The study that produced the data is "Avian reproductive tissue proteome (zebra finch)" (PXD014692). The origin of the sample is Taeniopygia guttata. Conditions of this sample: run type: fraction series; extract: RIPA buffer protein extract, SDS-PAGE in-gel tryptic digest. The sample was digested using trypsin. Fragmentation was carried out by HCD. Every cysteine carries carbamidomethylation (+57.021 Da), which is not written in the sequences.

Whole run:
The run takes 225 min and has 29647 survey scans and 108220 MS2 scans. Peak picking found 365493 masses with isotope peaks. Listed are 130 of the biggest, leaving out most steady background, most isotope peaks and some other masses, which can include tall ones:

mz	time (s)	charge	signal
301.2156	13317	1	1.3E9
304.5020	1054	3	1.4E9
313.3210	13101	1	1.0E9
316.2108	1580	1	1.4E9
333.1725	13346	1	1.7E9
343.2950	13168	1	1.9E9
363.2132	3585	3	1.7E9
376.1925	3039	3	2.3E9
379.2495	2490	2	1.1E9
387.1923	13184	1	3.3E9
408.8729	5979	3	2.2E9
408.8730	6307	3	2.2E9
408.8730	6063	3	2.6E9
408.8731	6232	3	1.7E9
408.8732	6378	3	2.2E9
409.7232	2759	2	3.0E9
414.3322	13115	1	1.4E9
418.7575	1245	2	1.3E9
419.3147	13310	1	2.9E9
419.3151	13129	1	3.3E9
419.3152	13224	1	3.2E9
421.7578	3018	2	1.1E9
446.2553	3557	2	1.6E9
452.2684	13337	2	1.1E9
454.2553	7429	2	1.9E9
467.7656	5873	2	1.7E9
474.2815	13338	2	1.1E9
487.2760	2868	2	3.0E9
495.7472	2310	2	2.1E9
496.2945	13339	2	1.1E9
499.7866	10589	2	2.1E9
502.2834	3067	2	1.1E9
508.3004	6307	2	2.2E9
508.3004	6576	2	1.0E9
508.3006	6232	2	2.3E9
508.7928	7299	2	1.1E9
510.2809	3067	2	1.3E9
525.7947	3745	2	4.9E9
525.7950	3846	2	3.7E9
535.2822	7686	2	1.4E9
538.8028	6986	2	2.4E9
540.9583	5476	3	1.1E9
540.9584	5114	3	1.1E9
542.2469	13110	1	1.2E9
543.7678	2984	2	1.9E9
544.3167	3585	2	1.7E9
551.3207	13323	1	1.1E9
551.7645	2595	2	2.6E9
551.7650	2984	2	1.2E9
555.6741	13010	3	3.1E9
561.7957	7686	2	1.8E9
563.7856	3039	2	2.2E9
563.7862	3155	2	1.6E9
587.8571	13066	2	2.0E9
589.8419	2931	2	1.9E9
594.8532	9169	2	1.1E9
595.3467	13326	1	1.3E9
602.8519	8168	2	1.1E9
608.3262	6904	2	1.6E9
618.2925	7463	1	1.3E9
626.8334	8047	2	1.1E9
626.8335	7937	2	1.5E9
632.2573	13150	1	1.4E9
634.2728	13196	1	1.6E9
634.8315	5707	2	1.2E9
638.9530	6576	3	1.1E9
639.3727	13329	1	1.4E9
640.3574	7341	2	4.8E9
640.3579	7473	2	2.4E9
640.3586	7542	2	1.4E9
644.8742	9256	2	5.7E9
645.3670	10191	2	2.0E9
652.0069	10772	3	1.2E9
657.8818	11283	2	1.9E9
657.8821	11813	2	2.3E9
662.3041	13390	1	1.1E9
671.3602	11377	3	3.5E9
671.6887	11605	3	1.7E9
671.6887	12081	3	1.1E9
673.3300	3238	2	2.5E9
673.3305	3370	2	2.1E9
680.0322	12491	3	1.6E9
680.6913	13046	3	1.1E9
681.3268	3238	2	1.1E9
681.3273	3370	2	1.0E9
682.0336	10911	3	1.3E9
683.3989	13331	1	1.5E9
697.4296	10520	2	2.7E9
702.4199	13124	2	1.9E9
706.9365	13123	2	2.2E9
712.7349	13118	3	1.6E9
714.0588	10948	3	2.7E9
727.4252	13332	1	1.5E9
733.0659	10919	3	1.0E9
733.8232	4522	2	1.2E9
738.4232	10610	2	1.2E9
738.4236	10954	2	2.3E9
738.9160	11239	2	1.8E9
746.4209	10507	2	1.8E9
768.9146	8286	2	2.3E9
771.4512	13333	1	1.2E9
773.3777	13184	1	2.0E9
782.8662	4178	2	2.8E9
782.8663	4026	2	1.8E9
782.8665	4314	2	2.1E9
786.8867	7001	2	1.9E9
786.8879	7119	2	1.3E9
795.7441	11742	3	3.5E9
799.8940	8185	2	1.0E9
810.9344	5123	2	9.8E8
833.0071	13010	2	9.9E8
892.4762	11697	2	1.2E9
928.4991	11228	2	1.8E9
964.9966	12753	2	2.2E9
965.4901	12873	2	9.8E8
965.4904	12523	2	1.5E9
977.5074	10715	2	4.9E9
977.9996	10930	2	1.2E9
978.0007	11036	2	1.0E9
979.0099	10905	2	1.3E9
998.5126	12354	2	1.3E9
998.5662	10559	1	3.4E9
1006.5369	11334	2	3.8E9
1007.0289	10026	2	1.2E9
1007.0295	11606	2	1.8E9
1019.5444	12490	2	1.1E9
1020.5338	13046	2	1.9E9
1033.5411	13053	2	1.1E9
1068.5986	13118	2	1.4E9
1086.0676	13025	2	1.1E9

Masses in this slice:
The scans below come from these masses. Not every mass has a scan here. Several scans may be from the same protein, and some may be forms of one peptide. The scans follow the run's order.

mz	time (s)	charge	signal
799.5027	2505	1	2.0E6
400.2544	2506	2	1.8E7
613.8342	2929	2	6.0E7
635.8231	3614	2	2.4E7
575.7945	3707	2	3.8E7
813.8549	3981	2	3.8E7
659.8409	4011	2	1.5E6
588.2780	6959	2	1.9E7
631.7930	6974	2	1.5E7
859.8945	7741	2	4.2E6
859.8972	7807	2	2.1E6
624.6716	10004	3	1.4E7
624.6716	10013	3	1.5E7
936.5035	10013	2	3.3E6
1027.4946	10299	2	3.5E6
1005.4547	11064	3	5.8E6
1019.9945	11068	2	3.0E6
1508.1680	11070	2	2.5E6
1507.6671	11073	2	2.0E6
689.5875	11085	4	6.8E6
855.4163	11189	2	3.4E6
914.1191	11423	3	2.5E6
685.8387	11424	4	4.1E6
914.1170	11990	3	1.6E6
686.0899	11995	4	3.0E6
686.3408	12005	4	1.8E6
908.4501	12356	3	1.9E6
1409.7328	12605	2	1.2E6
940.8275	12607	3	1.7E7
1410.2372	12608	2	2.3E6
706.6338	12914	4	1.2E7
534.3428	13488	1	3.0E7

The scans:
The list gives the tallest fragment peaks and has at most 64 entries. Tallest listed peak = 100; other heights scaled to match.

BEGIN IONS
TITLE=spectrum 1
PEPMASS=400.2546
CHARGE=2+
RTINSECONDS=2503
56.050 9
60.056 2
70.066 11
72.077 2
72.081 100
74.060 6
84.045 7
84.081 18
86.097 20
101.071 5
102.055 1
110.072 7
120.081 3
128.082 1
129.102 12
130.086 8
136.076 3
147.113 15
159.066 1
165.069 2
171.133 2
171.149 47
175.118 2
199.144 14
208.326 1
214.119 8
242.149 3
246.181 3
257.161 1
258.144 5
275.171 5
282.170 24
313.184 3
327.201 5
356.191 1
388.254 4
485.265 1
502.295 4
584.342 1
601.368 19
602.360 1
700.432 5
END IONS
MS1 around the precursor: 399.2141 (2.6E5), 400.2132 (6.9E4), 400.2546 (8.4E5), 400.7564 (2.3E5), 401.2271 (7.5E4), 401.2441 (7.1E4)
Annotation: 72.081 -> imm(V), 84.045 -> imm(Q-17), 84.081 -> imm(K-17), 86.097 -> imm(L/I), 101.071 -> imm(Q), 129.102 -> y1-18, 130.086 -> y1-17, 147.113 -> y1, 171.149 -> a2, 199.144 -> b2, 214.119 -> int. VN, 242.149 -> int. LQ, 257.161 -> y2-18, 258.144 -> y2-17, 275.171 -> y2, 313.184 -> int. VVN, 327.201 -> int. VNL, 356.191 -> int. NLQ, 388.254 -> y3, 502.295 -> y4, 584.342 -> y5-17, 601.368 -> y5, 700.432 -> y6
Matches:
1) VVVNLQK: 0.99

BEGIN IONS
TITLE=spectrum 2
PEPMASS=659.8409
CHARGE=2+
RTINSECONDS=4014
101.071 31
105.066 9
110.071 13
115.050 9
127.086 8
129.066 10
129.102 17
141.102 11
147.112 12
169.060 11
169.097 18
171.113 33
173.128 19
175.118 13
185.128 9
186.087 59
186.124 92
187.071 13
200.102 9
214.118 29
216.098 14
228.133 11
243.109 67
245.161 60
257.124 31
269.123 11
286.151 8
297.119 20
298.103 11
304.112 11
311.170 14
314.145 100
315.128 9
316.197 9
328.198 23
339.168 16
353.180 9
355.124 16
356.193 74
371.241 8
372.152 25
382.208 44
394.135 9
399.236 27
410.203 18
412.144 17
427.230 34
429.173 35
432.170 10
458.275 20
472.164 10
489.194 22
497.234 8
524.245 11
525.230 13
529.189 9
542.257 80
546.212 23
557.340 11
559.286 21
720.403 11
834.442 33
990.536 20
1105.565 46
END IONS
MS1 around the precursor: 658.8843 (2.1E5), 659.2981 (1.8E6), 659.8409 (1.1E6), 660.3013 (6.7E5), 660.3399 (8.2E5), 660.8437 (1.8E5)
Annotation: 175.118 -> y1, 186.124 -> a2, 214.118 -> b2, 371.241 -> y3, 458.275 -> y4, 557.340 -> y5, 720.403 -> y6, 834.442 -> y7, 990.536 -> y9, 1105.565 -> y10
Matches:
1) NVN(+0.98)GVNYVSPVR: 0.99

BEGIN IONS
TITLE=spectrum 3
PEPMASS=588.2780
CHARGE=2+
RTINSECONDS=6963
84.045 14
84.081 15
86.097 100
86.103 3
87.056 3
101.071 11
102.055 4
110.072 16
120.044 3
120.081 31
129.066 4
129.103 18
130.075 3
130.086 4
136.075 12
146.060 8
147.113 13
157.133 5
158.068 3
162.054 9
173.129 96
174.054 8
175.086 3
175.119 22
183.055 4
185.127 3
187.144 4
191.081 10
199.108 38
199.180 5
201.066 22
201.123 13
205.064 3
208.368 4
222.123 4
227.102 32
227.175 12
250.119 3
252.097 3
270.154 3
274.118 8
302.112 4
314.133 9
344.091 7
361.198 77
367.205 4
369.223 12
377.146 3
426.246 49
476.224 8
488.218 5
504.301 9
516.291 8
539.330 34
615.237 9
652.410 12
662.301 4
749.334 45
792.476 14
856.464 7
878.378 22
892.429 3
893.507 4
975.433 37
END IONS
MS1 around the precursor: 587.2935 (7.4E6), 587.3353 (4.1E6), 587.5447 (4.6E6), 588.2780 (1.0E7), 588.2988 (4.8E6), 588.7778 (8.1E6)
Annotation: 84.045 -> imm(E-18), 86.097 -> imm(L/I), 102.055 -> imm(E), 173.129 -> a2, 175.119 -> y1, 199.108 -> int. PE-28, 201.123 -> b2, 227.102 -> int. PE, 274.118 -> int. SW, 302.112 -> int. WD, 314.133 -> int. PES, 361.198 -> y2, 476.224 -> y3, 488.218 -> y7^2, 615.237 -> int. PESWD, 662.301 -> y4, 749.334 -> y5, 878.378 -> y6, 975.433 -> y7
Matches:
1) SLPESWDWR: 0.99

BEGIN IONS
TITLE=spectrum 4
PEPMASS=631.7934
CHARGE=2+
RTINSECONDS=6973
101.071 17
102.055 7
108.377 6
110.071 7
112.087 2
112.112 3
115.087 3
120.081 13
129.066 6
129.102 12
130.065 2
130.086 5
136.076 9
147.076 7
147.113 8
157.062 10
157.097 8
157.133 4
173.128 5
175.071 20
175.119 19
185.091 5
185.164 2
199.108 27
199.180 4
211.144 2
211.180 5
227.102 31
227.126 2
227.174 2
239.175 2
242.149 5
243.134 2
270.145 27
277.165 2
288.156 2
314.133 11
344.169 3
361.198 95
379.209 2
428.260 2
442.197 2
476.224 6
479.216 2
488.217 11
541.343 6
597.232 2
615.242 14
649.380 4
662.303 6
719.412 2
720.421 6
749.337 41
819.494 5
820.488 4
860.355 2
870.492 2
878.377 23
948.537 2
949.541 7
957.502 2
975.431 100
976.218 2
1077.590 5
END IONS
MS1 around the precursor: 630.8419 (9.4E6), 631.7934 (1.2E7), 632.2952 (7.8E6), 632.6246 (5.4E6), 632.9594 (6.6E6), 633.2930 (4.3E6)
Relative to scan 3, this peptide measures about 87.03 Da heavier. The peaks in common include that scan's y1, y2, y3, y4, y5, y6, y7 and y7^2. Shifted by that mass: scan 3's b2 to 288.156 (b3 here).
Annotation: 102.055 -> imm(E), 112.087 -> imm(R-17), 147.076 -> a2, 157.062 -> b2-18, 175.071 -> b2, 175.119 -> y1, 199.108 -> int. PE-28, 211.144 -> int. LP, 227.102 -> int. PE, 270.145 -> b3-18, 288.156 -> b3, 314.133 -> int. PES, 344.169 -> y2-17, 361.198 -> y2, 476.224 -> y3, 479.216 -> y7-18^2, 488.217 -> y7^2, 615.242 -> int. PESWD, 662.303 -> y4, 749.337 -> y5, 878.377 -> y6, 975.431 -> y7
Matches:
1) SSLPESWDWR: 0.99

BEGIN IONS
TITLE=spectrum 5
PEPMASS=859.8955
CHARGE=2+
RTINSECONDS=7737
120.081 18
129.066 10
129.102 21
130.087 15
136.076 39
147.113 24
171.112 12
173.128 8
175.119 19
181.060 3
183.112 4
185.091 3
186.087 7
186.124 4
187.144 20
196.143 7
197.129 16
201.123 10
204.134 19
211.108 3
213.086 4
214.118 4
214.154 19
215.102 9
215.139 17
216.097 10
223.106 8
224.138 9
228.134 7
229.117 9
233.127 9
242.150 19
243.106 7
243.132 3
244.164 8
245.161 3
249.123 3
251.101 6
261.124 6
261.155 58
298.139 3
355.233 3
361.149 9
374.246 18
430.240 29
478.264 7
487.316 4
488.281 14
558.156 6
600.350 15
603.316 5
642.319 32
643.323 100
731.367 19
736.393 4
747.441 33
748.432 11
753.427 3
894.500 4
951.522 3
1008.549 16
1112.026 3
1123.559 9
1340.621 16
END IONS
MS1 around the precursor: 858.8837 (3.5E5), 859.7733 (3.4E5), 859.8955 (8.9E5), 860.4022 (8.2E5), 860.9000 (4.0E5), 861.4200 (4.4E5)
Annotation: 120.081 -> imm(F), 129.102 -> y1-18, 130.087 -> y1-17, 136.076 -> imm(Y), 147.113 -> y1, 186.124 -> y2-18, 204.134 -> y2, 223.106 -> a2, 228.134 -> int. IGG, 251.101 -> b2, 261.155 -> y3, 361.149 -> b3-18, 374.246 -> y4, 487.316 -> y5, 642.319 -> y12^2, 747.441 -> y7, 894.500 -> y8, 951.522 -> y9, 1008.549 -> y10, 1123.559 -> y11, 1340.621 -> y13
Matches:
1) YSQGCDGGFPYLIGGK: 0.99

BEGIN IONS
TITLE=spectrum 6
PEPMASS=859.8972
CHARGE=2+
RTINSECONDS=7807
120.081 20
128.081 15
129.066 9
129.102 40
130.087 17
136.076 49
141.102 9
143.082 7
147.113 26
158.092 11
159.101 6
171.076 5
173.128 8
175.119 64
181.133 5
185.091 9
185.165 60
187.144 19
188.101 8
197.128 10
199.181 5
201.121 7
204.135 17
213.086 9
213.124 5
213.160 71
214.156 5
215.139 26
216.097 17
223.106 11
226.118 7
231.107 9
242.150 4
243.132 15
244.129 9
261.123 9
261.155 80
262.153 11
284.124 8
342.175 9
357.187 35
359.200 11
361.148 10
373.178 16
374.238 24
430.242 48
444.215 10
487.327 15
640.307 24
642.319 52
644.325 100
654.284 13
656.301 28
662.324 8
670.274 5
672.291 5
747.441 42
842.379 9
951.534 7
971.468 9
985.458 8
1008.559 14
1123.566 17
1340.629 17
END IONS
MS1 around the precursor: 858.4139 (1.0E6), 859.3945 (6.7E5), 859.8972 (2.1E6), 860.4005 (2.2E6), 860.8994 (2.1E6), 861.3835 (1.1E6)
Same precursor as scan 5. The peaks in common include scan 5's y4, y5, y7, y9, y10, y11, y12^2 and y13.
Annotation: 120.081 -> imm(F), 129.102 -> y1-18, 130.087 -> y1-17, 136.076 -> imm(Y), 147.113 -> y1, 204.135 -> y2, 223.106 -> a2, 244.129 -> y3-17, 261.155 -> y3, 361.148 -> b3-18, 374.238 -> y4, 487.327 -> y5, 642.319 -> y12^2, 747.441 -> y7, 951.534 -> y9, 1008.559 -> y10, 1123.566 -> y11, 1340.629 -> y13
Matches:
1) YSQGCDGGFPYLIGGK: 0.99

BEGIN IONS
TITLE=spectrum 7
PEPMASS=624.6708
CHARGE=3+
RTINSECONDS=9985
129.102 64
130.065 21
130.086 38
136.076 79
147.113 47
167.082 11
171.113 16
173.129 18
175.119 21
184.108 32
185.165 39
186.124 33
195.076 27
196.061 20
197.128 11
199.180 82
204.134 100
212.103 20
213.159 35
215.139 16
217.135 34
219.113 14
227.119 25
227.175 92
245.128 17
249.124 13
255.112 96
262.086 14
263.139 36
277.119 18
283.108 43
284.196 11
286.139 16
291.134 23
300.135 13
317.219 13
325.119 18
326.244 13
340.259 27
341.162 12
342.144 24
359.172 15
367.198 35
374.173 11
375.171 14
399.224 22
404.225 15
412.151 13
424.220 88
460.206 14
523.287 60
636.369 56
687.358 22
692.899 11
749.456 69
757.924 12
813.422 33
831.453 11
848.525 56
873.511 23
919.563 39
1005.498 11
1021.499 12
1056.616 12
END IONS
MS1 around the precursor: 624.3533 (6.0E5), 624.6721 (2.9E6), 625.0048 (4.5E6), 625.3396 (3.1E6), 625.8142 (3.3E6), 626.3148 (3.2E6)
Annotation: 129.102 -> y1-18, 130.086 -> y1-17, 136.076 -> imm(Y), 147.113 -> y1, 171.113 -> int. AV, 184.108 -> a2, 185.165 -> int. VL-28, 186.124 -> y2-18, 195.076 -> b2-17, 197.128 -> int. LT-18, 199.180 -> int. LL-28, 204.134 -> y2, 212.103 -> b2, 213.159 -> int. VL, 215.139 -> int. LT, 217.135 -> int. PF-28, 227.175 -> int. LL, 245.128 -> int. PF, 249.124 -> int. FE-28, 277.119 -> int. FE, 284.196 -> int. AVL, 326.244 -> int. VLL, 341.162 -> b3-18, 342.144 -> b3-17, 359.172 -> b3, 367.198 -> y3, 374.173 -> int. PFE, 424.220 -> y4, 523.287 -> y5, 636.369 -> y6, 692.899 -> y13^2, 749.456 -> y7, 848.525 -> y8, 919.563 -> y9, 1056.616 -> y10
Matches:
1) NPFELTNHAVLLVGYGK: 0.99

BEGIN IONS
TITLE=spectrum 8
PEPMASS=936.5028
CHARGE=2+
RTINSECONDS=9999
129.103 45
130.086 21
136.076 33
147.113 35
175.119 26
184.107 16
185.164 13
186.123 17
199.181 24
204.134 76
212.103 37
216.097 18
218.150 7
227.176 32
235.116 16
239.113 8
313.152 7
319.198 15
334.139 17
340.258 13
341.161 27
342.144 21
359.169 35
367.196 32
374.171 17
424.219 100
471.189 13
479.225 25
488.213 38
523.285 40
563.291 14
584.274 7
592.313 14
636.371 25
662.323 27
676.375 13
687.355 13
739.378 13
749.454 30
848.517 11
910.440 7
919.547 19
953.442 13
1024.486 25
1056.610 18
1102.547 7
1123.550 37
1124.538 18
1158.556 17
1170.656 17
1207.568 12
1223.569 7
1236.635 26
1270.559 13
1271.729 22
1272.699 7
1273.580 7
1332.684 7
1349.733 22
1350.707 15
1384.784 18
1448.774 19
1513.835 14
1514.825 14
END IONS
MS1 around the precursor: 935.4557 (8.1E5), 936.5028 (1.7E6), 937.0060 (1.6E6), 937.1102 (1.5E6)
The same neutral mass as scan 7, at another charge and at about the same time. Recurring here: scan 7's y3, y4, y5, y6, y7, y8, y9 and y10.
Annotation: 129.103 -> y1-18, 130.086 -> y1-17, 136.076 -> imm(Y), 147.113 -> y1, 184.107 -> a2, 186.123 -> y2-18, 199.181 -> int. LL-28, 204.134 -> y2, 212.103 -> b2, 216.097 -> int. TN, 227.176 -> int. LL, 341.161 -> b3-18, 342.144 -> b3-17, 359.169 -> b3, 367.196 -> y3, 374.171 -> int. PFE, 424.219 -> y4, 471.189 -> b4-17, 488.213 -> b4, 523.285 -> y5, 584.274 -> b5-17, 636.371 -> y6, 749.454 -> y7, 848.517 -> y8, 919.547 -> y9, 953.442 -> b8, 1024.486 -> b9, 1056.610 -> y10, 1123.550 -> b10, 1170.656 -> y11, 1236.635 -> b11, 1271.729 -> y12, 1332.684 -> b12-17, 1349.733 -> b12, 1384.784 -> y13, 1448.774 -> b13, 1513.835 -> y14, 1514.825 -> y14 iso1
Matches:
1) NPFELTNHAVLLVGYGK: 0.99

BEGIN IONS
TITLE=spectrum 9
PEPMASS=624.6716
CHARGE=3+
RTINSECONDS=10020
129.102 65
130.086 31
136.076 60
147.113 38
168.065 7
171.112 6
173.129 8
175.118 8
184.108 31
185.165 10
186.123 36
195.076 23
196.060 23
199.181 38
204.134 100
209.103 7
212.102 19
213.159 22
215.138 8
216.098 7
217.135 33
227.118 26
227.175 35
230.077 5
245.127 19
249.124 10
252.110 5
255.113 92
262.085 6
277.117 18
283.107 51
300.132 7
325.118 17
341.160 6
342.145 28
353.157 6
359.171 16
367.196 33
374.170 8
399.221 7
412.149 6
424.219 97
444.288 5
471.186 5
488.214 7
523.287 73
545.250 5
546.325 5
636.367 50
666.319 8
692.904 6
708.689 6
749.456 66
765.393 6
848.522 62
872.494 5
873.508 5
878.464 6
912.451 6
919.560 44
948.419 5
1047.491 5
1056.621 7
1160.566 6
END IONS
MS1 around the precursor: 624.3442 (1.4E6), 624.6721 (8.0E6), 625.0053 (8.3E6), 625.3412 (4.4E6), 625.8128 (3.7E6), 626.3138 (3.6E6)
Same neutral mass as scan 8, at another charge and at about the same time. Shared peaks include that scan's y3, y4, y5, y6, y7, y8, y9 and y10.
Annotation: 129.102 -> y1-18, 130.086 -> y1-17, 136.076 -> imm(Y), 147.113 -> y1, 171.112 -> int. AV, 184.108 -> a2, 185.165 -> int. VL-28, 186.123 -> y2-18, 195.076 -> b2-17, 199.181 -> int. LL-28, 204.134 -> y2, 209.103 -> int. HA, 212.102 -> b2, 213.159 -> int. VL, 215.138 -> int. LT, 216.098 -> int. TN, 217.135 -> int. PF-28, 227.175 -> int. LL, 245.127 -> int. PF, 249.124 -> int. FE-28, 252.110 -> int. NH, 277.117 -> int. FE, 341.160 -> b3-18, 342.145 -> b3-17, 353.157 -> int. TNH, 359.171 -> b3, 367.196 -> y3, 374.170 -> int. PFE, 424.219 -> y4, 471.186 -> b4-17, 488.214 -> b4, 523.287 -> y5, 636.367 -> y6, 692.904 -> y13^2, 749.456 -> y7, 848.522 -> y8, 919.560 -> y9, 1056.621 -> y10
Matches:
1) NPFELTNHAVLLVGYGK: 0.99

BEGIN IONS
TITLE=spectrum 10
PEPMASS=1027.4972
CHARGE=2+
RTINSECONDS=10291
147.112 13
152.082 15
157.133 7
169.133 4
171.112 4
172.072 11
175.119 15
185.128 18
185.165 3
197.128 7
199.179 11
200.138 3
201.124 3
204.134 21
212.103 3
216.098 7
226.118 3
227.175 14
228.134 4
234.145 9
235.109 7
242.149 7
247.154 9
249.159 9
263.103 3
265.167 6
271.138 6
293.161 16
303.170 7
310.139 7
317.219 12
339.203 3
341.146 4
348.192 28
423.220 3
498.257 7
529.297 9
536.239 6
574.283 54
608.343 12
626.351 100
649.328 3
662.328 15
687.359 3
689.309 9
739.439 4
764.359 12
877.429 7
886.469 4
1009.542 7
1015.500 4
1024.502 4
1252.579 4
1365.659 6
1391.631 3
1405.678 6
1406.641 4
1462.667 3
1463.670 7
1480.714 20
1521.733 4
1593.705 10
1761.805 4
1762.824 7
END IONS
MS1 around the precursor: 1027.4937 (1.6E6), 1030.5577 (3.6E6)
Annotation: 147.112 -> y1, 157.133 -> a2, 185.128 -> b2, 204.134 -> y2, 310.139 -> int. PPD, 317.219 -> y3, 348.192 -> b3, 423.220 -> int. LPPD, 529.297 -> y5, 608.343 -> y6-18, 626.351 -> y6, 739.439 -> y7, 886.469 -> y8, 1015.500 -> y9, 1391.631 -> y12, 1593.705 -> y14
Matches:
1) ALYLSDNDFEM(+15.99)LPPDIGK: 0.99

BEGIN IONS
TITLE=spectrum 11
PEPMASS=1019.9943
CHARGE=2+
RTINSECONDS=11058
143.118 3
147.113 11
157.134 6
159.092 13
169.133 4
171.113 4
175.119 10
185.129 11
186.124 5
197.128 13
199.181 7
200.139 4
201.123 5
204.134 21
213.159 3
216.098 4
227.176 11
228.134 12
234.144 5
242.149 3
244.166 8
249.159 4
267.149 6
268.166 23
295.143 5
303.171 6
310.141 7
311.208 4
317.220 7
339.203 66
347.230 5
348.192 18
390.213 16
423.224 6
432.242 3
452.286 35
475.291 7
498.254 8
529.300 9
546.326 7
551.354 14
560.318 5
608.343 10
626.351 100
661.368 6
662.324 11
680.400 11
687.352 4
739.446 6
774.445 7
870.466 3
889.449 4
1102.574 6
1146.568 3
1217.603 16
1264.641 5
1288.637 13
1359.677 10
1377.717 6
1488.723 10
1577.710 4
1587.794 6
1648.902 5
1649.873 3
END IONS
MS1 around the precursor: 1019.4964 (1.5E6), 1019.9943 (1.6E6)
Annotation: 147.113 -> y1, 157.134 -> a2, 185.129 -> b2, 186.124 -> y2-18, 204.134 -> y2, 310.141 -> int. PPD, 317.220 -> y3, 348.192 -> b3, 423.224 -> int. LPPD, 432.242 -> y4, 529.300 -> y5, 608.343 -> y6-18, 626.351 -> y6, 739.446 -> y7, 870.466 -> y8, 1146.568 -> y10, 1577.710 -> y14
Matches:
1) ALYLSDNDFEMLPPDIGK at M+1: 0.99

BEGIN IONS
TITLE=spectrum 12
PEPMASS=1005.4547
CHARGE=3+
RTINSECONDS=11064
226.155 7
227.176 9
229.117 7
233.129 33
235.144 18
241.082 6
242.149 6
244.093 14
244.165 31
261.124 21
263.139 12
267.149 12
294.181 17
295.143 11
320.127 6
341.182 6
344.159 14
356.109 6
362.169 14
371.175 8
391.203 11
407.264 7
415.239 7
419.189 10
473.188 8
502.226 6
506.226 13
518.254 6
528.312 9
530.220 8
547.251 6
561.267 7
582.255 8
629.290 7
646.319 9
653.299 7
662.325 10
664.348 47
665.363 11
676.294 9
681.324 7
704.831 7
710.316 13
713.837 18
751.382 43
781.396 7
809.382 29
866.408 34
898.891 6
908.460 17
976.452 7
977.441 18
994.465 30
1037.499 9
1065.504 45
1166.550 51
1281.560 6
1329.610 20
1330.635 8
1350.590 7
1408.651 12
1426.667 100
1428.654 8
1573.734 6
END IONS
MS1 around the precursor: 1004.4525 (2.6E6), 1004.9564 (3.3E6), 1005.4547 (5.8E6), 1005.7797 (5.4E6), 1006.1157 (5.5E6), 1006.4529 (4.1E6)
Annotation: 229.117 -> int. VE, 233.129 -> int. PY-28, 235.144 -> a2, 244.093 -> int. QD, 261.124 -> int. PY, 263.139 -> b2, 294.181 -> y2, 320.127 -> int. DFG, 344.159 -> int. PYT-18, 362.169 -> int. PYT, 371.175 -> int. PCL, 391.203 -> b3, 407.264 -> y3, 419.189 -> int. DFGV, 473.188 -> int. VEED, 506.226 -> b4, 561.267 -> int. PYTAQ, 653.299 -> b5, 664.348 -> y5, 676.294 -> int. PYTAQD, 704.831 -> y12-18^2, 710.316 -> b6, 713.837 -> y12^2, 751.382 -> y6, 809.382 -> b7, 866.408 -> y7, 908.460 -> b8, 976.452 -> y8-18, 977.441 -> y8-17, 994.465 -> y8, 1037.499 -> b9, 1065.504 -> y9, 1281.560 -> b11, 1329.610 -> y11, 1408.651 -> y12-18, 1426.667 -> y12, 1573.734 -> y13
Matches:
1) YVQDFGVVEEDCFPYTAQDSPCLFK: 0.90

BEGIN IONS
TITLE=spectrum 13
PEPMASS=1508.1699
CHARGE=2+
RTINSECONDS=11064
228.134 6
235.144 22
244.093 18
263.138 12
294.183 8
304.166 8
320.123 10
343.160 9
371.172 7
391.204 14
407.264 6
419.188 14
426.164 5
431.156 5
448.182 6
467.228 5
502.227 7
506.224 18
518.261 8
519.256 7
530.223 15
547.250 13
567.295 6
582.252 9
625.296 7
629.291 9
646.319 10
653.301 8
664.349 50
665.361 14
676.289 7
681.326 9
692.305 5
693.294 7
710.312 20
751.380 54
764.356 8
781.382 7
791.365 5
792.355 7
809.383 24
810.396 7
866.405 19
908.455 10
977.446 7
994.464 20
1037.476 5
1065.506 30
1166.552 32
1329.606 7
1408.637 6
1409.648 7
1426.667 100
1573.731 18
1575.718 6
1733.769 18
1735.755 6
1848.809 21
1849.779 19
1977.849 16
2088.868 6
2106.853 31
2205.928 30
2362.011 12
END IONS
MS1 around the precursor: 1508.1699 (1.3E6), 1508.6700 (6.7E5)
Annotation: 228.134 -> int. VQ, 235.144 -> a2, 244.093 -> int. QD, 263.138 -> b2, 294.183 -> y2, 304.166 -> int. FGV, 320.123 -> int. DFG, 343.160 -> int. VQD, 371.172 -> int. PCL, 391.204 -> b3, 407.264 -> y3, 448.182 -> int. QDFG, 506.224 -> b4, 567.295 -> y4, 625.296 -> a5, 653.301 -> b5, 664.349 -> y5, 676.289 -> int. PYTAQD, 692.305 -> b6-18, 693.294 -> b6-17, 710.312 -> b6, 751.380 -> y6, 781.382 -> a7, 791.365 -> b7-18, 792.355 -> b7-17, 809.383 -> b7, 866.405 -> y7, 908.455 -> b8, 977.446 -> y8-17, 994.464 -> y8, 1037.476 -> b9, 1065.506 -> y9, 1166.552 -> b10, 1329.606 -> y11, 1408.637 -> y12-18, 1409.648 -> y12-17, 1426.667 -> y12, 1573.731 -> y13, 1733.769 -> y14, 1848.809 -> b15, 1977.849 -> y16, 2088.868 -> y17-18, 2106.853 -> y17, 2205.928 -> y18, 2362.011 -> y20
Matches:
1) YVQDFGVVEEDCFPYTAQDSPCLFK at M+1: 0.99

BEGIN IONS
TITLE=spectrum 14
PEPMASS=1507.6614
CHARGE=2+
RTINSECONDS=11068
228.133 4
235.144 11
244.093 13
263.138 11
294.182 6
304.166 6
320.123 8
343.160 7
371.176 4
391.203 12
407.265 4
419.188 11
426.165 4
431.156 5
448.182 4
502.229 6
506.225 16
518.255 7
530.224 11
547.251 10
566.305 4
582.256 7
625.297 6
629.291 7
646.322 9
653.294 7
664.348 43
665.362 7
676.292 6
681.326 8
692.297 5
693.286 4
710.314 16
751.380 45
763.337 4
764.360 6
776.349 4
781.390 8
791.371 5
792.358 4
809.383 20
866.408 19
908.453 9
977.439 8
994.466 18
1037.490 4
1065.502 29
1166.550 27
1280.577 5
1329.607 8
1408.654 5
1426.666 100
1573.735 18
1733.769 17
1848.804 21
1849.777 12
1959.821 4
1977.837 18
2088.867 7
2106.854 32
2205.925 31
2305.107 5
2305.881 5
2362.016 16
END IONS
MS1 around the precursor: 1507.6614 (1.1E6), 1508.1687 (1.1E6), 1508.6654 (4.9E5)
The same neutral mass as scan 12, at another charge and at about the same time. Shared peaks include that scan's y5, y6, y7, y8, y9, y11, y12 and y13.
Annotation: 228.133 -> int. VQ, 235.144 -> a2, 244.093 -> int. QD, 263.138 -> b2, 294.182 -> y2, 304.166 -> int. FGV, 320.123 -> int. DFG, 343.160 -> int. VQD, 371.176 -> int. PCL, 407.265 -> y3, 448.182 -> int. QDFG, 506.225 -> b4, 625.297 -> a5, 653.294 -> b5, 664.348 -> y5, 676.292 -> int. PYTAQD, 692.297 -> b6-18, 693.286 -> b6-17, 710.314 -> b6, 751.380 -> y6, 781.390 -> a7, 791.371 -> b7-18, 792.358 -> b7-17, 809.383 -> b7, 866.408 -> y7, 908.453 -> b8, 977.439 -> y8-17, 994.466 -> y8, 1037.490 -> b9, 1065.502 -> y9, 1329.607 -> y11, 1408.654 -> y12-18, 1426.666 -> y12, 1573.735 -> y13, 1733.769 -> y14, 1959.821 -> y16-18, 1977.837 -> y16, 2088.867 -> y17-18, 2205.925 -> y18, 2362.016 -> y20
Matches:
1) YVQDFGVVEEDCFPYTAQDSPCLFK: 0.99

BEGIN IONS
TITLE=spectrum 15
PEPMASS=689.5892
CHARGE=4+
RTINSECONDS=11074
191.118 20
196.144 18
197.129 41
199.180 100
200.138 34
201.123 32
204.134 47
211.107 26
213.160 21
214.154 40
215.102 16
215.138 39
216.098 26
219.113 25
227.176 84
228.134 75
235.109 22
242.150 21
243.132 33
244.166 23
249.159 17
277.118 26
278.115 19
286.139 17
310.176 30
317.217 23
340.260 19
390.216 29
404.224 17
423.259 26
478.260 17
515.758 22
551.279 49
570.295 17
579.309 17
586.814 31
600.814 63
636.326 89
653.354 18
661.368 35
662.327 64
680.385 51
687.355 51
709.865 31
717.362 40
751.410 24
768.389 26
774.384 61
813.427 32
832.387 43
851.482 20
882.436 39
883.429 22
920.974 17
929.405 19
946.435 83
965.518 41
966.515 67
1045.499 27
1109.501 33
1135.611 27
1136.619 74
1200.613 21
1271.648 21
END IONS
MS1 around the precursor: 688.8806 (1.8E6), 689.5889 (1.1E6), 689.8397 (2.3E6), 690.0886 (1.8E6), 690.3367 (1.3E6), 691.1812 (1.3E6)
Annotation: 215.138 -> a2, 242.150 -> int. AVA, 243.132 -> b2, 310.176 -> y2, 423.259 -> y3, 515.758 -> b9^2, 551.279 -> b10^2, 570.295 -> y4, 600.814 -> b11^2, 636.326 -> b12^2, 709.865 -> b13^2, 717.362 -> y5, 768.389 -> y6-64, 774.384 -> b14^2, 832.387 -> y6, 882.436 -> y7-64, 929.405 -> y7-17, 946.435 -> y7, 966.515 -> b9-64, 1045.499 -> y8-64, 1109.501 -> y8, 1136.619 -> b11-64, 1200.613 -> b11, 1271.648 -> b12
Matches:
1) LELVHHGPM(+15.99)AVAFEVYNDFM(+15.99)LYK: 0.99

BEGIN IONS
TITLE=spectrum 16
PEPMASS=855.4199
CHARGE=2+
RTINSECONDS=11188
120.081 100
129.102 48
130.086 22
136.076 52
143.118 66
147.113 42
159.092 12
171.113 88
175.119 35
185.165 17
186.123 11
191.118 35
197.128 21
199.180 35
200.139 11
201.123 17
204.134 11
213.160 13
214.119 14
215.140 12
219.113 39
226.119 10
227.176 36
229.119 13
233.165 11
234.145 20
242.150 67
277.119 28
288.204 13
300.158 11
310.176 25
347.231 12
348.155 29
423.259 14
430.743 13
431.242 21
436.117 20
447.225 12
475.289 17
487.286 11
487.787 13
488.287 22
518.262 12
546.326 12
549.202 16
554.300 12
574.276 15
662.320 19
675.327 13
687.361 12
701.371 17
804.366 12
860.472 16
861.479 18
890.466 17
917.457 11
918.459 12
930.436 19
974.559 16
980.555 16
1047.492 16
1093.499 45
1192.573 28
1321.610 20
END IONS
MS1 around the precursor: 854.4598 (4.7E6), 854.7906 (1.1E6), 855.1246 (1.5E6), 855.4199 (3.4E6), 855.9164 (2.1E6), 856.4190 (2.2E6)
Annotation: 120.081 -> imm(F), 129.102 -> y1-18, 130.086 -> y1-17, 136.076 -> imm(Y), 143.118 -> a2, 147.113 -> y1, 171.113 -> b2, 191.118 -> int. AF-28, 201.123 -> int. EV-28, 219.113 -> int. AF, 229.119 -> int. EV, 242.150 -> b3, 277.119 -> int. FE, 310.176 -> y2, 348.155 -> int. AFE, 423.259 -> y3, 447.225 -> int. VAFE, 518.262 -> b5, 554.300 -> y4, 701.371 -> y5, 930.436 -> y7, 1093.499 -> y8, 1192.573 -> y9, 1321.610 -> y10
Matches:
1) AVAFEVYNDFMLYK: 0.99

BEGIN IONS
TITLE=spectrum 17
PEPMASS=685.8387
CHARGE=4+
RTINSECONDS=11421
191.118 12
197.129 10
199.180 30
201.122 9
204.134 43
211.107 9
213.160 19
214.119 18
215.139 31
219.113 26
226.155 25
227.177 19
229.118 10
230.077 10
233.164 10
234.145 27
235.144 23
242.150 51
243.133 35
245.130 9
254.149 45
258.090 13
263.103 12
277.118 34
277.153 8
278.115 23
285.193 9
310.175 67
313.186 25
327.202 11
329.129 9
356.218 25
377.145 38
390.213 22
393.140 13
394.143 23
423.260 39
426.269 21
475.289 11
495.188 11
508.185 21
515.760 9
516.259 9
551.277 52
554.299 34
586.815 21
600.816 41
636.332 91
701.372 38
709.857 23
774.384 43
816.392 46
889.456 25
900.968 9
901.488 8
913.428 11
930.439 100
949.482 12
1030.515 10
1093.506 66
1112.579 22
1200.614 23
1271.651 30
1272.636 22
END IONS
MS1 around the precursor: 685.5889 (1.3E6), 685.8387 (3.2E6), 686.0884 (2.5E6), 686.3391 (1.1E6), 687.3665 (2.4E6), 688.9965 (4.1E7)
Annotation: 191.118 -> int. AF-28, 201.122 -> int. EV-28, 211.107 -> int. EV-18, 213.160 -> int. LV, 215.139 -> a2, 219.113 -> int. AF, 229.118 -> int. EV, 230.077 -> int. ND, 242.150 -> int. AVA, 243.133 -> b2, 245.130 -> int. ML, 263.103 -> int. DF, 277.118 -> int. FE, 277.153 -> int. LY, 278.115 -> int. YN, 310.175 -> y2, 356.218 -> b3, 377.145 -> int. NDF, 393.140 -> int. YND, 394.143 -> int. DFM, 423.260 -> y3, 508.185 -> int. NDFM, 515.760 -> b9^2, 516.259 -> b9^2 iso1, 551.277 -> b10^2, 554.299 -> y4, 600.816 -> b11^2, 636.332 -> b12^2, 701.372 -> y5, 709.857 -> b13^2, 774.384 -> b14^2, 816.392 -> y6, 930.439 -> y7, 1030.515 -> b9, 1093.506 -> y8, 1200.614 -> b11, 1271.651 -> b12
Matches:
1) LELVHHGPM(+15.99)AVAFEVYNDFMLYK at M+1: 0.80
2) LELVHH(+15.99)GPMAVAFEVYNDFMLYK at M+1: 0.05
3) LELVH(+15.99)HGPMAVAFEVYNDFMLYK at M+1: 0.05
The peaks do not settle the modification site.

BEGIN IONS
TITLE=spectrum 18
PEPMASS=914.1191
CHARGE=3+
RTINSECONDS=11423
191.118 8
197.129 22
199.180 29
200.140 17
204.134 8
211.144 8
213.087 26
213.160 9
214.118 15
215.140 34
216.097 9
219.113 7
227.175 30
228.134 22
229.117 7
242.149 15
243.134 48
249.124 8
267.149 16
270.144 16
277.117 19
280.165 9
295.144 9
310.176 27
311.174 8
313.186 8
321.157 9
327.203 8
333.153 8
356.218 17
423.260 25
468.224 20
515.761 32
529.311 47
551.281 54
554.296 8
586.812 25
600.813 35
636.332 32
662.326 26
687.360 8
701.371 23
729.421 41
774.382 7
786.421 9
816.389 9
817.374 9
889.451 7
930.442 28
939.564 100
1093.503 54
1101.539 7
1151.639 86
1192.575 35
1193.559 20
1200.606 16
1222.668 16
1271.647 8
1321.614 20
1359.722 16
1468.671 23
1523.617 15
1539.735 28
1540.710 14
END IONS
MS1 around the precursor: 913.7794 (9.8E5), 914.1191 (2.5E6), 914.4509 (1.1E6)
Annotation: 191.118 -> int. AF-28, 213.160 -> int. LV, 215.140 -> a2, 219.113 -> int. AF, 229.117 -> int. EV, 242.149 -> int. AVA, 243.134 -> b2, 249.124 -> int. FE-28, 277.117 -> int. FE, 310.176 -> y2, 356.218 -> b3, 423.260 -> y3, 515.761 -> b9^2, 551.281 -> b10^2, 554.296 -> y4, 600.813 -> b11^2, 636.332 -> b12^2, 701.371 -> y5, 774.382 -> b14^2, 786.421 -> b7, 816.389 -> y6, 930.442 -> y7, 1093.503 -> y8, 1101.539 -> b10, 1192.575 -> y9, 1200.606 -> b11, 1271.647 -> b12, 1321.614 -> y10, 1468.671 -> y11, 1539.735 -> y12
Matches:
1) LELVHHGPM(+15.99)AVAFEVYNDFMLYK at M+1: 0.95

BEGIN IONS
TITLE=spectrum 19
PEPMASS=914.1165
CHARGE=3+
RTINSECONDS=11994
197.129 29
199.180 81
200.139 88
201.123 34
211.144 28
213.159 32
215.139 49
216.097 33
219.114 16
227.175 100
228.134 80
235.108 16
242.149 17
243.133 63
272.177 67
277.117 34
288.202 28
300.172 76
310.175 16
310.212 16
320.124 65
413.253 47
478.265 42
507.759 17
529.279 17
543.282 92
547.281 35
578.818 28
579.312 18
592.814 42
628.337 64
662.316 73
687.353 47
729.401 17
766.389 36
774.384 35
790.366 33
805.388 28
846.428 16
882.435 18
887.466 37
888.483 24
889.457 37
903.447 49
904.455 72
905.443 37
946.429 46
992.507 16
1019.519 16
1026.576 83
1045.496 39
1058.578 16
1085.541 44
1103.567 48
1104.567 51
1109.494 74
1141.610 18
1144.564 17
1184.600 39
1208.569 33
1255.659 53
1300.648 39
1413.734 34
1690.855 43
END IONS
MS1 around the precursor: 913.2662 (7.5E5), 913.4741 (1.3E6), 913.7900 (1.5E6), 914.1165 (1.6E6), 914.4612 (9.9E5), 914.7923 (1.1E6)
Annotation: 215.139 -> a2, 242.149 -> int. AVA, 243.133 -> b2, 310.175 -> y2, 507.759 -> b9^2, 543.282 -> b10^2, 592.814 -> b11^2, 628.337 -> b12^2, 729.401 -> b6, 766.389 -> b14^2, 882.435 -> y7-64, 946.429 -> y7, 1045.496 -> y8-64, 1085.541 -> b10, 1109.494 -> y8, 1144.564 -> y9-64, 1208.569 -> y9, 1255.659 -> b12
Matches:
1) LELVHHGPMAVAFEVYNDFM(+15.99)LYK at M+1: 0.90

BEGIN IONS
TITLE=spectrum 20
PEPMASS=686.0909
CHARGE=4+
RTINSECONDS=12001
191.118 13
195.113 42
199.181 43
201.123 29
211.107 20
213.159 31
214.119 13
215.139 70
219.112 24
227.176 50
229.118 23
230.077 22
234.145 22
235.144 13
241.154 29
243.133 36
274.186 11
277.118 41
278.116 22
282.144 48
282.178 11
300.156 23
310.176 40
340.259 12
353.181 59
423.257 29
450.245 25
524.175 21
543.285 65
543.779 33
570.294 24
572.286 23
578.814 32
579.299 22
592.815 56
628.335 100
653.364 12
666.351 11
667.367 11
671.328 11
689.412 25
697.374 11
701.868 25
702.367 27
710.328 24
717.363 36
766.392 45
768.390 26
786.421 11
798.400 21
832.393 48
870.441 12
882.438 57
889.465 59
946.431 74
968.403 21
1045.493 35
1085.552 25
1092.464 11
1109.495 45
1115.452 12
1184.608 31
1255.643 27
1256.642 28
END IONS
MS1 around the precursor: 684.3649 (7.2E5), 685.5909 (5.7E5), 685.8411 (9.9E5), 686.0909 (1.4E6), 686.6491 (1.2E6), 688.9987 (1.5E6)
Annotation: 191.118 -> int. AF-28, 201.123 -> int. EV-28, 211.107 -> int. EV-18, 213.159 -> int. LV, 215.139 -> a2, 219.112 -> int. AF, 229.118 -> int. EV, 230.077 -> int. ND, 243.133 -> b2, 277.118 -> int. FE, 278.116 -> int. YN, 310.176 -> y2, 423.257 -> y3, 543.285 -> b10^2, 570.294 -> y4, 592.815 -> b11^2, 628.335 -> b12^2, 653.364 -> y5-64, 701.868 -> b13^2, 702.367 -> b13^2 iso1, 717.363 -> y5, 766.392 -> b14^2, 768.390 -> y6-64, 786.421 -> b7, 832.393 -> y6, 882.438 -> y7-64, 946.431 -> y7, 1045.493 -> y8-64, 1085.552 -> b10, 1092.464 -> y8-17, 1109.495 -> y8
Matches:
1) LELVHHGPMAVAFEVYNDFM(+15.99)LYK at M+2: 0.99

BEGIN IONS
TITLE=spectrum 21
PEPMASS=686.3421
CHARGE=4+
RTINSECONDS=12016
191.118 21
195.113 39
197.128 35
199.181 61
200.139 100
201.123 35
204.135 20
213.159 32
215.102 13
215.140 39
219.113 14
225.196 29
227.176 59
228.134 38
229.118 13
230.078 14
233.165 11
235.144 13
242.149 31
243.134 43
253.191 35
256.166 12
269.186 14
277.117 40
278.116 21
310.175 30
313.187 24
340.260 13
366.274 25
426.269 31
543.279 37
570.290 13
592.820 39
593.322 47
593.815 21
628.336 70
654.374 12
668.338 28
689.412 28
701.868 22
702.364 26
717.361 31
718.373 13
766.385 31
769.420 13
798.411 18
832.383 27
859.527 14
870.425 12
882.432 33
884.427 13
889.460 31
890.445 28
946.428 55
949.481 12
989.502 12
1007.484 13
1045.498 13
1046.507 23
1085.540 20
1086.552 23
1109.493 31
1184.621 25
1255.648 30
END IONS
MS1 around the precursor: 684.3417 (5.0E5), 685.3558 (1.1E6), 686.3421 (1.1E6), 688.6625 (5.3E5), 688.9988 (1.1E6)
Annotation: 215.140 -> a2, 242.149 -> int. AVA, 243.134 -> b2, 310.175 -> y2, 543.279 -> b10^2, 570.290 -> y4, 592.820 -> b11^2, 593.322 -> b11^2 iso1, 628.336 -> b12^2, 701.868 -> b13^2, 702.364 -> b13^2 iso1, 717.361 -> y5, 766.385 -> b14^2, 832.383 -> y6, 882.432 -> y7-64, 946.428 -> y7, 1045.498 -> y8-64, 1046.507 -> y8-64 iso1, 1085.540 -> b10, 1086.552 -> b10 iso1, 1109.493 -> y8, 1184.621 -> b11, 1255.648 -> b12
Matches:
1) LELVHHGPMAVAFEVYNDFM(+15.99)LYK at M+3: 0.99

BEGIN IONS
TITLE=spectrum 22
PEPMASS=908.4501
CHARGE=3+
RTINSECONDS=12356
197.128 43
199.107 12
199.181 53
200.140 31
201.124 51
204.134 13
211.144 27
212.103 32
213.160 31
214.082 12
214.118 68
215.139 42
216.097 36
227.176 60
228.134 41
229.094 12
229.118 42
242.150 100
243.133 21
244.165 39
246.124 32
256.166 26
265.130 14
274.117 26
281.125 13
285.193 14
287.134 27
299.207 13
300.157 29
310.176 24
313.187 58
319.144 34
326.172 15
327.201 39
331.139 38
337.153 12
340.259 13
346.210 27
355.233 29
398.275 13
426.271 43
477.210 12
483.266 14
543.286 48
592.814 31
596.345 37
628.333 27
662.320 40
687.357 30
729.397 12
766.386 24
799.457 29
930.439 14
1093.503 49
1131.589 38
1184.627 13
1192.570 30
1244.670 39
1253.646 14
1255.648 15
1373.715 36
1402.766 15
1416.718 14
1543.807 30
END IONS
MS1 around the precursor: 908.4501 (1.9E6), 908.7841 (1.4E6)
Against scan 16, the neutral mass is about 1013.50 Da heavier. The peaks in common include scan 16's y2, y7, y8 and y9. Shifted by that mass: scan 16's b2 to 1184.627 (b11 here), b3 to 1255.648 (b12 here).
Annotation: 215.139 -> a2, 243.133 -> b2, 310.176 -> y2, 543.286 -> b10^2, 592.814 -> b11^2, 628.333 -> b12^2, 729.397 -> b6, 766.386 -> b14^2, 930.439 -> y7, 1093.503 -> y8, 1184.627 -> b11, 1192.570 -> y9, 1255.648 -> b12
Matches:
1) LELVHHGPMAVAFEVYNDFMLYK: 0.90

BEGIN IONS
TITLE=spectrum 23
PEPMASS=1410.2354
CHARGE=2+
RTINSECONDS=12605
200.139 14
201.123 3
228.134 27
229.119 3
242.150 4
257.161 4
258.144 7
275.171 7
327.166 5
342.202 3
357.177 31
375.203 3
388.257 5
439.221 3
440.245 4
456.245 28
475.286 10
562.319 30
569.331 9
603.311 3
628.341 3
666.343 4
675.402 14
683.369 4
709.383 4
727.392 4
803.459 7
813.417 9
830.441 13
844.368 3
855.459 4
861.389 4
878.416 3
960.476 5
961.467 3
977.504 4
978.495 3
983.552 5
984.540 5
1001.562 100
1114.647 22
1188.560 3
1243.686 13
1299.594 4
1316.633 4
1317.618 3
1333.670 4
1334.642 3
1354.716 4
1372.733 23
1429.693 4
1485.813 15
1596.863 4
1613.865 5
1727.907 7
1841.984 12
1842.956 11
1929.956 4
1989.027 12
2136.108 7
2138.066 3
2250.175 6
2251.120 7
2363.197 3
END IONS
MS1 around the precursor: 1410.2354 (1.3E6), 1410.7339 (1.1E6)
Annotation: 200.139 -> a2, 201.123 -> int. IS, 228.134 -> b2, 229.119 -> int. EV, 242.150 -> int. QI, 257.161 -> y2-18, 258.144 -> y2-17, 275.171 -> y2, 327.166 -> int. PTQ, 342.202 -> int. IEV, 357.177 -> b3, 375.203 -> int. LNF, 388.257 -> y3, 439.221 -> b4-17, 456.245 -> b4, 475.286 -> y4, 562.319 -> y5, 569.331 -> b5, 666.343 -> b6-17, 675.402 -> y6, 683.369 -> b6, 803.459 -> y7, 813.417 -> b7-17, 830.441 -> b7, 855.459 -> y15-18^2, 960.476 -> b8-17, 977.504 -> b8, 983.552 -> y9-18, 984.540 -> y9-17, 1001.562 -> y9, 1114.647 -> y10, 1188.560 -> b10-17, 1243.686 -> y11, 1316.633 -> b11-17, 1354.716 -> y12-18, 1372.733 -> y12, 1429.693 -> b12-17, 1485.813 -> y13, 1596.863 -> y14-17, 1613.865 -> y14, 1727.907 -> y15, 1989.027 -> y17, 2136.108 -> y18, 2363.197 -> y20
Matches:
1) NIEVLNFFNNQIEELPTQISSLQK at M+1: 0.99

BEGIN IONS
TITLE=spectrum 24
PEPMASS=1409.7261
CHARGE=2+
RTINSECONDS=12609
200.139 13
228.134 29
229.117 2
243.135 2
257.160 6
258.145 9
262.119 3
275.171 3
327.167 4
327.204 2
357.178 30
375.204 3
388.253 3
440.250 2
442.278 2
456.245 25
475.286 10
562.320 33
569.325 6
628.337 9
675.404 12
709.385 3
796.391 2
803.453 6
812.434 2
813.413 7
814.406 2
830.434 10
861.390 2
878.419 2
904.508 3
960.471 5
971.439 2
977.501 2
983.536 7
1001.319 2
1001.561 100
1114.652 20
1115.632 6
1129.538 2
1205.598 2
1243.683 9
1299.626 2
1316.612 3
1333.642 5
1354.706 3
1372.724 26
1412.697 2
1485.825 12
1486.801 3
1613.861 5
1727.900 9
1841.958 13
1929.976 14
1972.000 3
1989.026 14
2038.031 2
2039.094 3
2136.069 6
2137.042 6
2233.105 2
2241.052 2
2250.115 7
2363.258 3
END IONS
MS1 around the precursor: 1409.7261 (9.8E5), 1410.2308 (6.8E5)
Annotation: 200.139 -> a2, 228.134 -> b2, 229.117 -> int. EV, 243.135 -> int. IE, 257.160 -> y2-18, 258.145 -> y2-17, 262.119 -> int. NF, 275.171 -> y2, 327.167 -> int. PTQ, 327.204 -> int. VLN, 357.178 -> b3, 375.204 -> int. LNF, 388.253 -> y3, 440.250 -> int. LPTQ, 456.245 -> b4, 475.286 -> y4, 562.320 -> y5, 569.325 -> b5, 675.404 -> y6, 803.453 -> y7, 812.434 -> b7-18, 813.413 -> b7-17, 830.434 -> b7, 904.508 -> y8, 960.471 -> b8-17, 977.501 -> b8, 983.536 -> y9-18, 1001.561 -> y9, 1114.652 -> y10, 1205.598 -> b10, 1243.683 -> y11, 1316.612 -> b11-17, 1333.642 -> b11, 1354.706 -> y12-18, 1372.724 -> y12, 1485.825 -> y13, 1613.861 -> y14, 1727.900 -> y15, 1841.958 -> y16, 1972.000 -> y17-17, 1989.026 -> y17, 2136.069 -> y18, 2233.105 -> y19-17, 2250.115 -> y19, 2363.258 -> y20
Matches:
1) NIEVLNFFNNQIEELPTQISSLQK: 0.90

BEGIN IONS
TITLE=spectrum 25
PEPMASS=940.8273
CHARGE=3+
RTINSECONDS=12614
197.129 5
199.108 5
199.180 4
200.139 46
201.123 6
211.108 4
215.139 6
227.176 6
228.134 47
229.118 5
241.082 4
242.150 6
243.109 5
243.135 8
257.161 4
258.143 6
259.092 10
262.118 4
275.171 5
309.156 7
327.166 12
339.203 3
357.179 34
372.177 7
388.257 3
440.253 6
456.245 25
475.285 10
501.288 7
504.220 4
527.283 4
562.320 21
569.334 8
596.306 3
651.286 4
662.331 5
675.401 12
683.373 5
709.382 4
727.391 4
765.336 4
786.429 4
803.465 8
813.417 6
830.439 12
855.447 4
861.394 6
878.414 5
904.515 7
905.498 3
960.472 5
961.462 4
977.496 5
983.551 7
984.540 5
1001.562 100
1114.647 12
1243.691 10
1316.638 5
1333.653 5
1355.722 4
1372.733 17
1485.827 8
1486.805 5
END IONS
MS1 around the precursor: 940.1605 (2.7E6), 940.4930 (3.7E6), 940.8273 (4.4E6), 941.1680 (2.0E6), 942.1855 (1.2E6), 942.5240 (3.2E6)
Annotation: 199.108 -> int. PT, 200.139 -> a2, 201.123 -> int. IS, 211.108 -> b2-17, 215.139 -> int. IE-28, 228.134 -> b2, 229.118 -> int. EV, 241.082 -> int. EE-18, 242.150 -> int. QI, 243.109 -> int. NQ, 243.135 -> int. IE, 257.161 -> y2-18, 258.143 -> y2-17, 259.092 -> int. EE, 262.118 -> int. NF, 275.171 -> y2, 309.156 -> int. PTQ-18, 327.166 -> int. PTQ, 357.179 -> b3, 372.177 -> int. IEE, 388.257 -> y3, 440.253 -> int. LPTQ, 456.245 -> b4, 475.285 -> y4, 501.288 -> y9^2, 504.220 -> int. FNNQ, 527.283 -> int. PTQIS, 562.320 -> y5, 569.334 -> b5, 675.401 -> y6, 683.373 -> b6, 786.429 -> y7-17, 803.465 -> y7, 813.417 -> b7-17, 830.439 -> b7, 855.447 -> y15-18^2, 904.515 -> y8, 960.472 -> b8-17, 977.496 -> b8, 983.551 -> y9-18, 984.540 -> y9-17, 1001.562 -> y9, 1114.647 -> y10, 1243.691 -> y11, 1316.638 -> b11-17, 1333.653 -> b11, 1355.722 -> y12-17, 1372.733 -> y12, 1485.827 -> y13
Matches:
1) NIEVLNFFNNQIEELPTQISSLQK at M+2: 0.98

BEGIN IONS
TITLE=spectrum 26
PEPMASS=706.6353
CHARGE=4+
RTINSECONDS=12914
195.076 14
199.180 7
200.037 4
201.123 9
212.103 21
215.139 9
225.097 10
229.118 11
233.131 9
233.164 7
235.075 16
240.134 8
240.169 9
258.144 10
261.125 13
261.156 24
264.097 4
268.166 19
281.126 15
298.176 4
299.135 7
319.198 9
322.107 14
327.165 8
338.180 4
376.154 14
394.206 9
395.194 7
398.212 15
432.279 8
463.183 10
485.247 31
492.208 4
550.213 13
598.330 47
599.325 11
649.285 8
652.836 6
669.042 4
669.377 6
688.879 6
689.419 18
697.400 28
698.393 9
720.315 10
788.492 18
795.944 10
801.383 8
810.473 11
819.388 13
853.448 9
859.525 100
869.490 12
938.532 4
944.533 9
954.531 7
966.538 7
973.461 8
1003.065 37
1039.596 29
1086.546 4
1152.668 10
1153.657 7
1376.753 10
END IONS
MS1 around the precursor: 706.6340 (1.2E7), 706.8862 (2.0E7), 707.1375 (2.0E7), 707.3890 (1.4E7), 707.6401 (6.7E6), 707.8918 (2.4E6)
Annotation: 201.123 -> int. IS, 215.139 -> int. TL, 225.097 -> int. SH, 229.118 -> int. LD, 233.131 -> int. M(+15.99)L-28, 235.075 -> int. SM(+15.99), 240.134 -> b3-18, 258.144 -> b3, 261.125 -> int. M(+15.99)L, 261.156 -> y2, 268.166 -> int. PGL, 322.107 -> int. SSM(+15.99), 327.165 -> b4-18, 338.180 -> int. LSH, 376.154 -> int. M(+15.99)LD, 398.212 -> y3, 463.183 -> int. SM(+15.99)LD, 485.247 -> y4, 492.208 -> b5, 598.330 -> y5, 669.042 -> y18^3, 669.377 -> y18^3 iso1, 688.879 -> y12^2, 697.400 -> y6, 720.315 -> b7, 795.944 -> y14^2, 801.383 -> b8-18, 810.473 -> y7, 819.388 -> b8, 869.490 -> y15^2, 938.532 -> y8, 954.531 -> y17^2, 973.461 -> b10, 1003.065 -> y18^2, 1039.596 -> y9, 1086.546 -> b11, 1152.668 -> y10, 1376.753 -> y12
Matches:
1) GISSM(+15.99)LDVPGLFTLSHITQLVLSHNK: 0.99

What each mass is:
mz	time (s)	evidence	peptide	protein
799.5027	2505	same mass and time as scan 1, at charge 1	VVVNLQK	CTSC
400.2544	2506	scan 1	VVVNLQK	CTSC
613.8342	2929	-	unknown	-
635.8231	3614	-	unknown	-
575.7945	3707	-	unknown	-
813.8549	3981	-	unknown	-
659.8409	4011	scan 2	NVN(+0.98)GVNYVSPVR	CTSC
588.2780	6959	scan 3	SLPESWDWR	CTSC
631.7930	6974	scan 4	SSLPESWDWR	CTSC
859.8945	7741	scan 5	YSQGCDGGFPYLIGGK	CTSC
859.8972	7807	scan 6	YSQGCDGGFPYLIGGK	CTSC
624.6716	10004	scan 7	NPFELTNHAVLLVGYGK	CTSC
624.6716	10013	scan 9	NPFELTNHAVLLVGYGK	CTSC
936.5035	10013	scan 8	NPFELTNHAVLLVGYGK	CTSC
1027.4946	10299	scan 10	ALYLSDNDFEM(+15.99)LPPDIGK	RSU1
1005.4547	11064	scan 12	YVQDFGVVEEDCFPYTAQDSPCLFK	CTSC
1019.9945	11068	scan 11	ALYLSDNDFEMLPPDIGK at M+1	RSU1
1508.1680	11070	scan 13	YVQDFGVVEEDCFPYTAQDSPCLFK at M+1	CTSC
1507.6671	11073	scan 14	YVQDFGVVEEDCFPYTAQDSPCLFK	CTSC
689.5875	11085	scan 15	LELVHHGPM(+15.99)AVAFEVYNDFM(+15.99)LYK	CTSC
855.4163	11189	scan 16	AVAFEVYNDFMLYK	CTSC
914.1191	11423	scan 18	LELVHHGPM(+15.99)AVAFEVYNDFMLYK at M+1	CTSC
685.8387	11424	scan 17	LELVHHGPM(+15.99)AVAFEVYNDFMLYK at M+1 (site uncertain)	CTSC
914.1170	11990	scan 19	LELVHHGPMAVAFEVYNDFM(+15.99)LYK at M+1	CTSC
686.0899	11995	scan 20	LELVHHGPMAVAFEVYNDFM(+15.99)LYK at M+2	CTSC
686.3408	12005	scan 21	LELVHHGPMAVAFEVYNDFM(+15.99)LYK at M+3	CTSC
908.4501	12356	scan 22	LELVHHGPMAVAFEVYNDFMLYK	CTSC
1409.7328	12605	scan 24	NIEVLNFFNNQIEELPTQISSLQK	RSU1
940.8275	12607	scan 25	NIEVLNFFNNQIEELPTQISSLQK at M+2	RSU1
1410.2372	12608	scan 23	NIEVLNFFNNQIEELPTQISSLQK at M+1	RSU1
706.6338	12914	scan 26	GISSM(+15.99)LDVPGLFTLSHITQLVLSHNK	RSU1
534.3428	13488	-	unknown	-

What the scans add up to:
- Scans 1, 2, 3, 4, 5, 6, 7, 8, 9, 12, 13, 14, 15, 16, 17, 18, 19, 20, 21 and 22: 9 peptides of Dipeptidyl peptidase 1 (CTSC, H0ZRP9). These scans cover residues 125-131, 290-311, 355-395, 423-445 and 459-475 of its 524 residues.
- Scans 10, 11, 23, 24, 25 and 26: 3 peptides of Ras suppressor protein 1 (RSU1, A0A674GHG6). These scans cover residues 26-51, 64-87 and 138-155 of its 277 residues.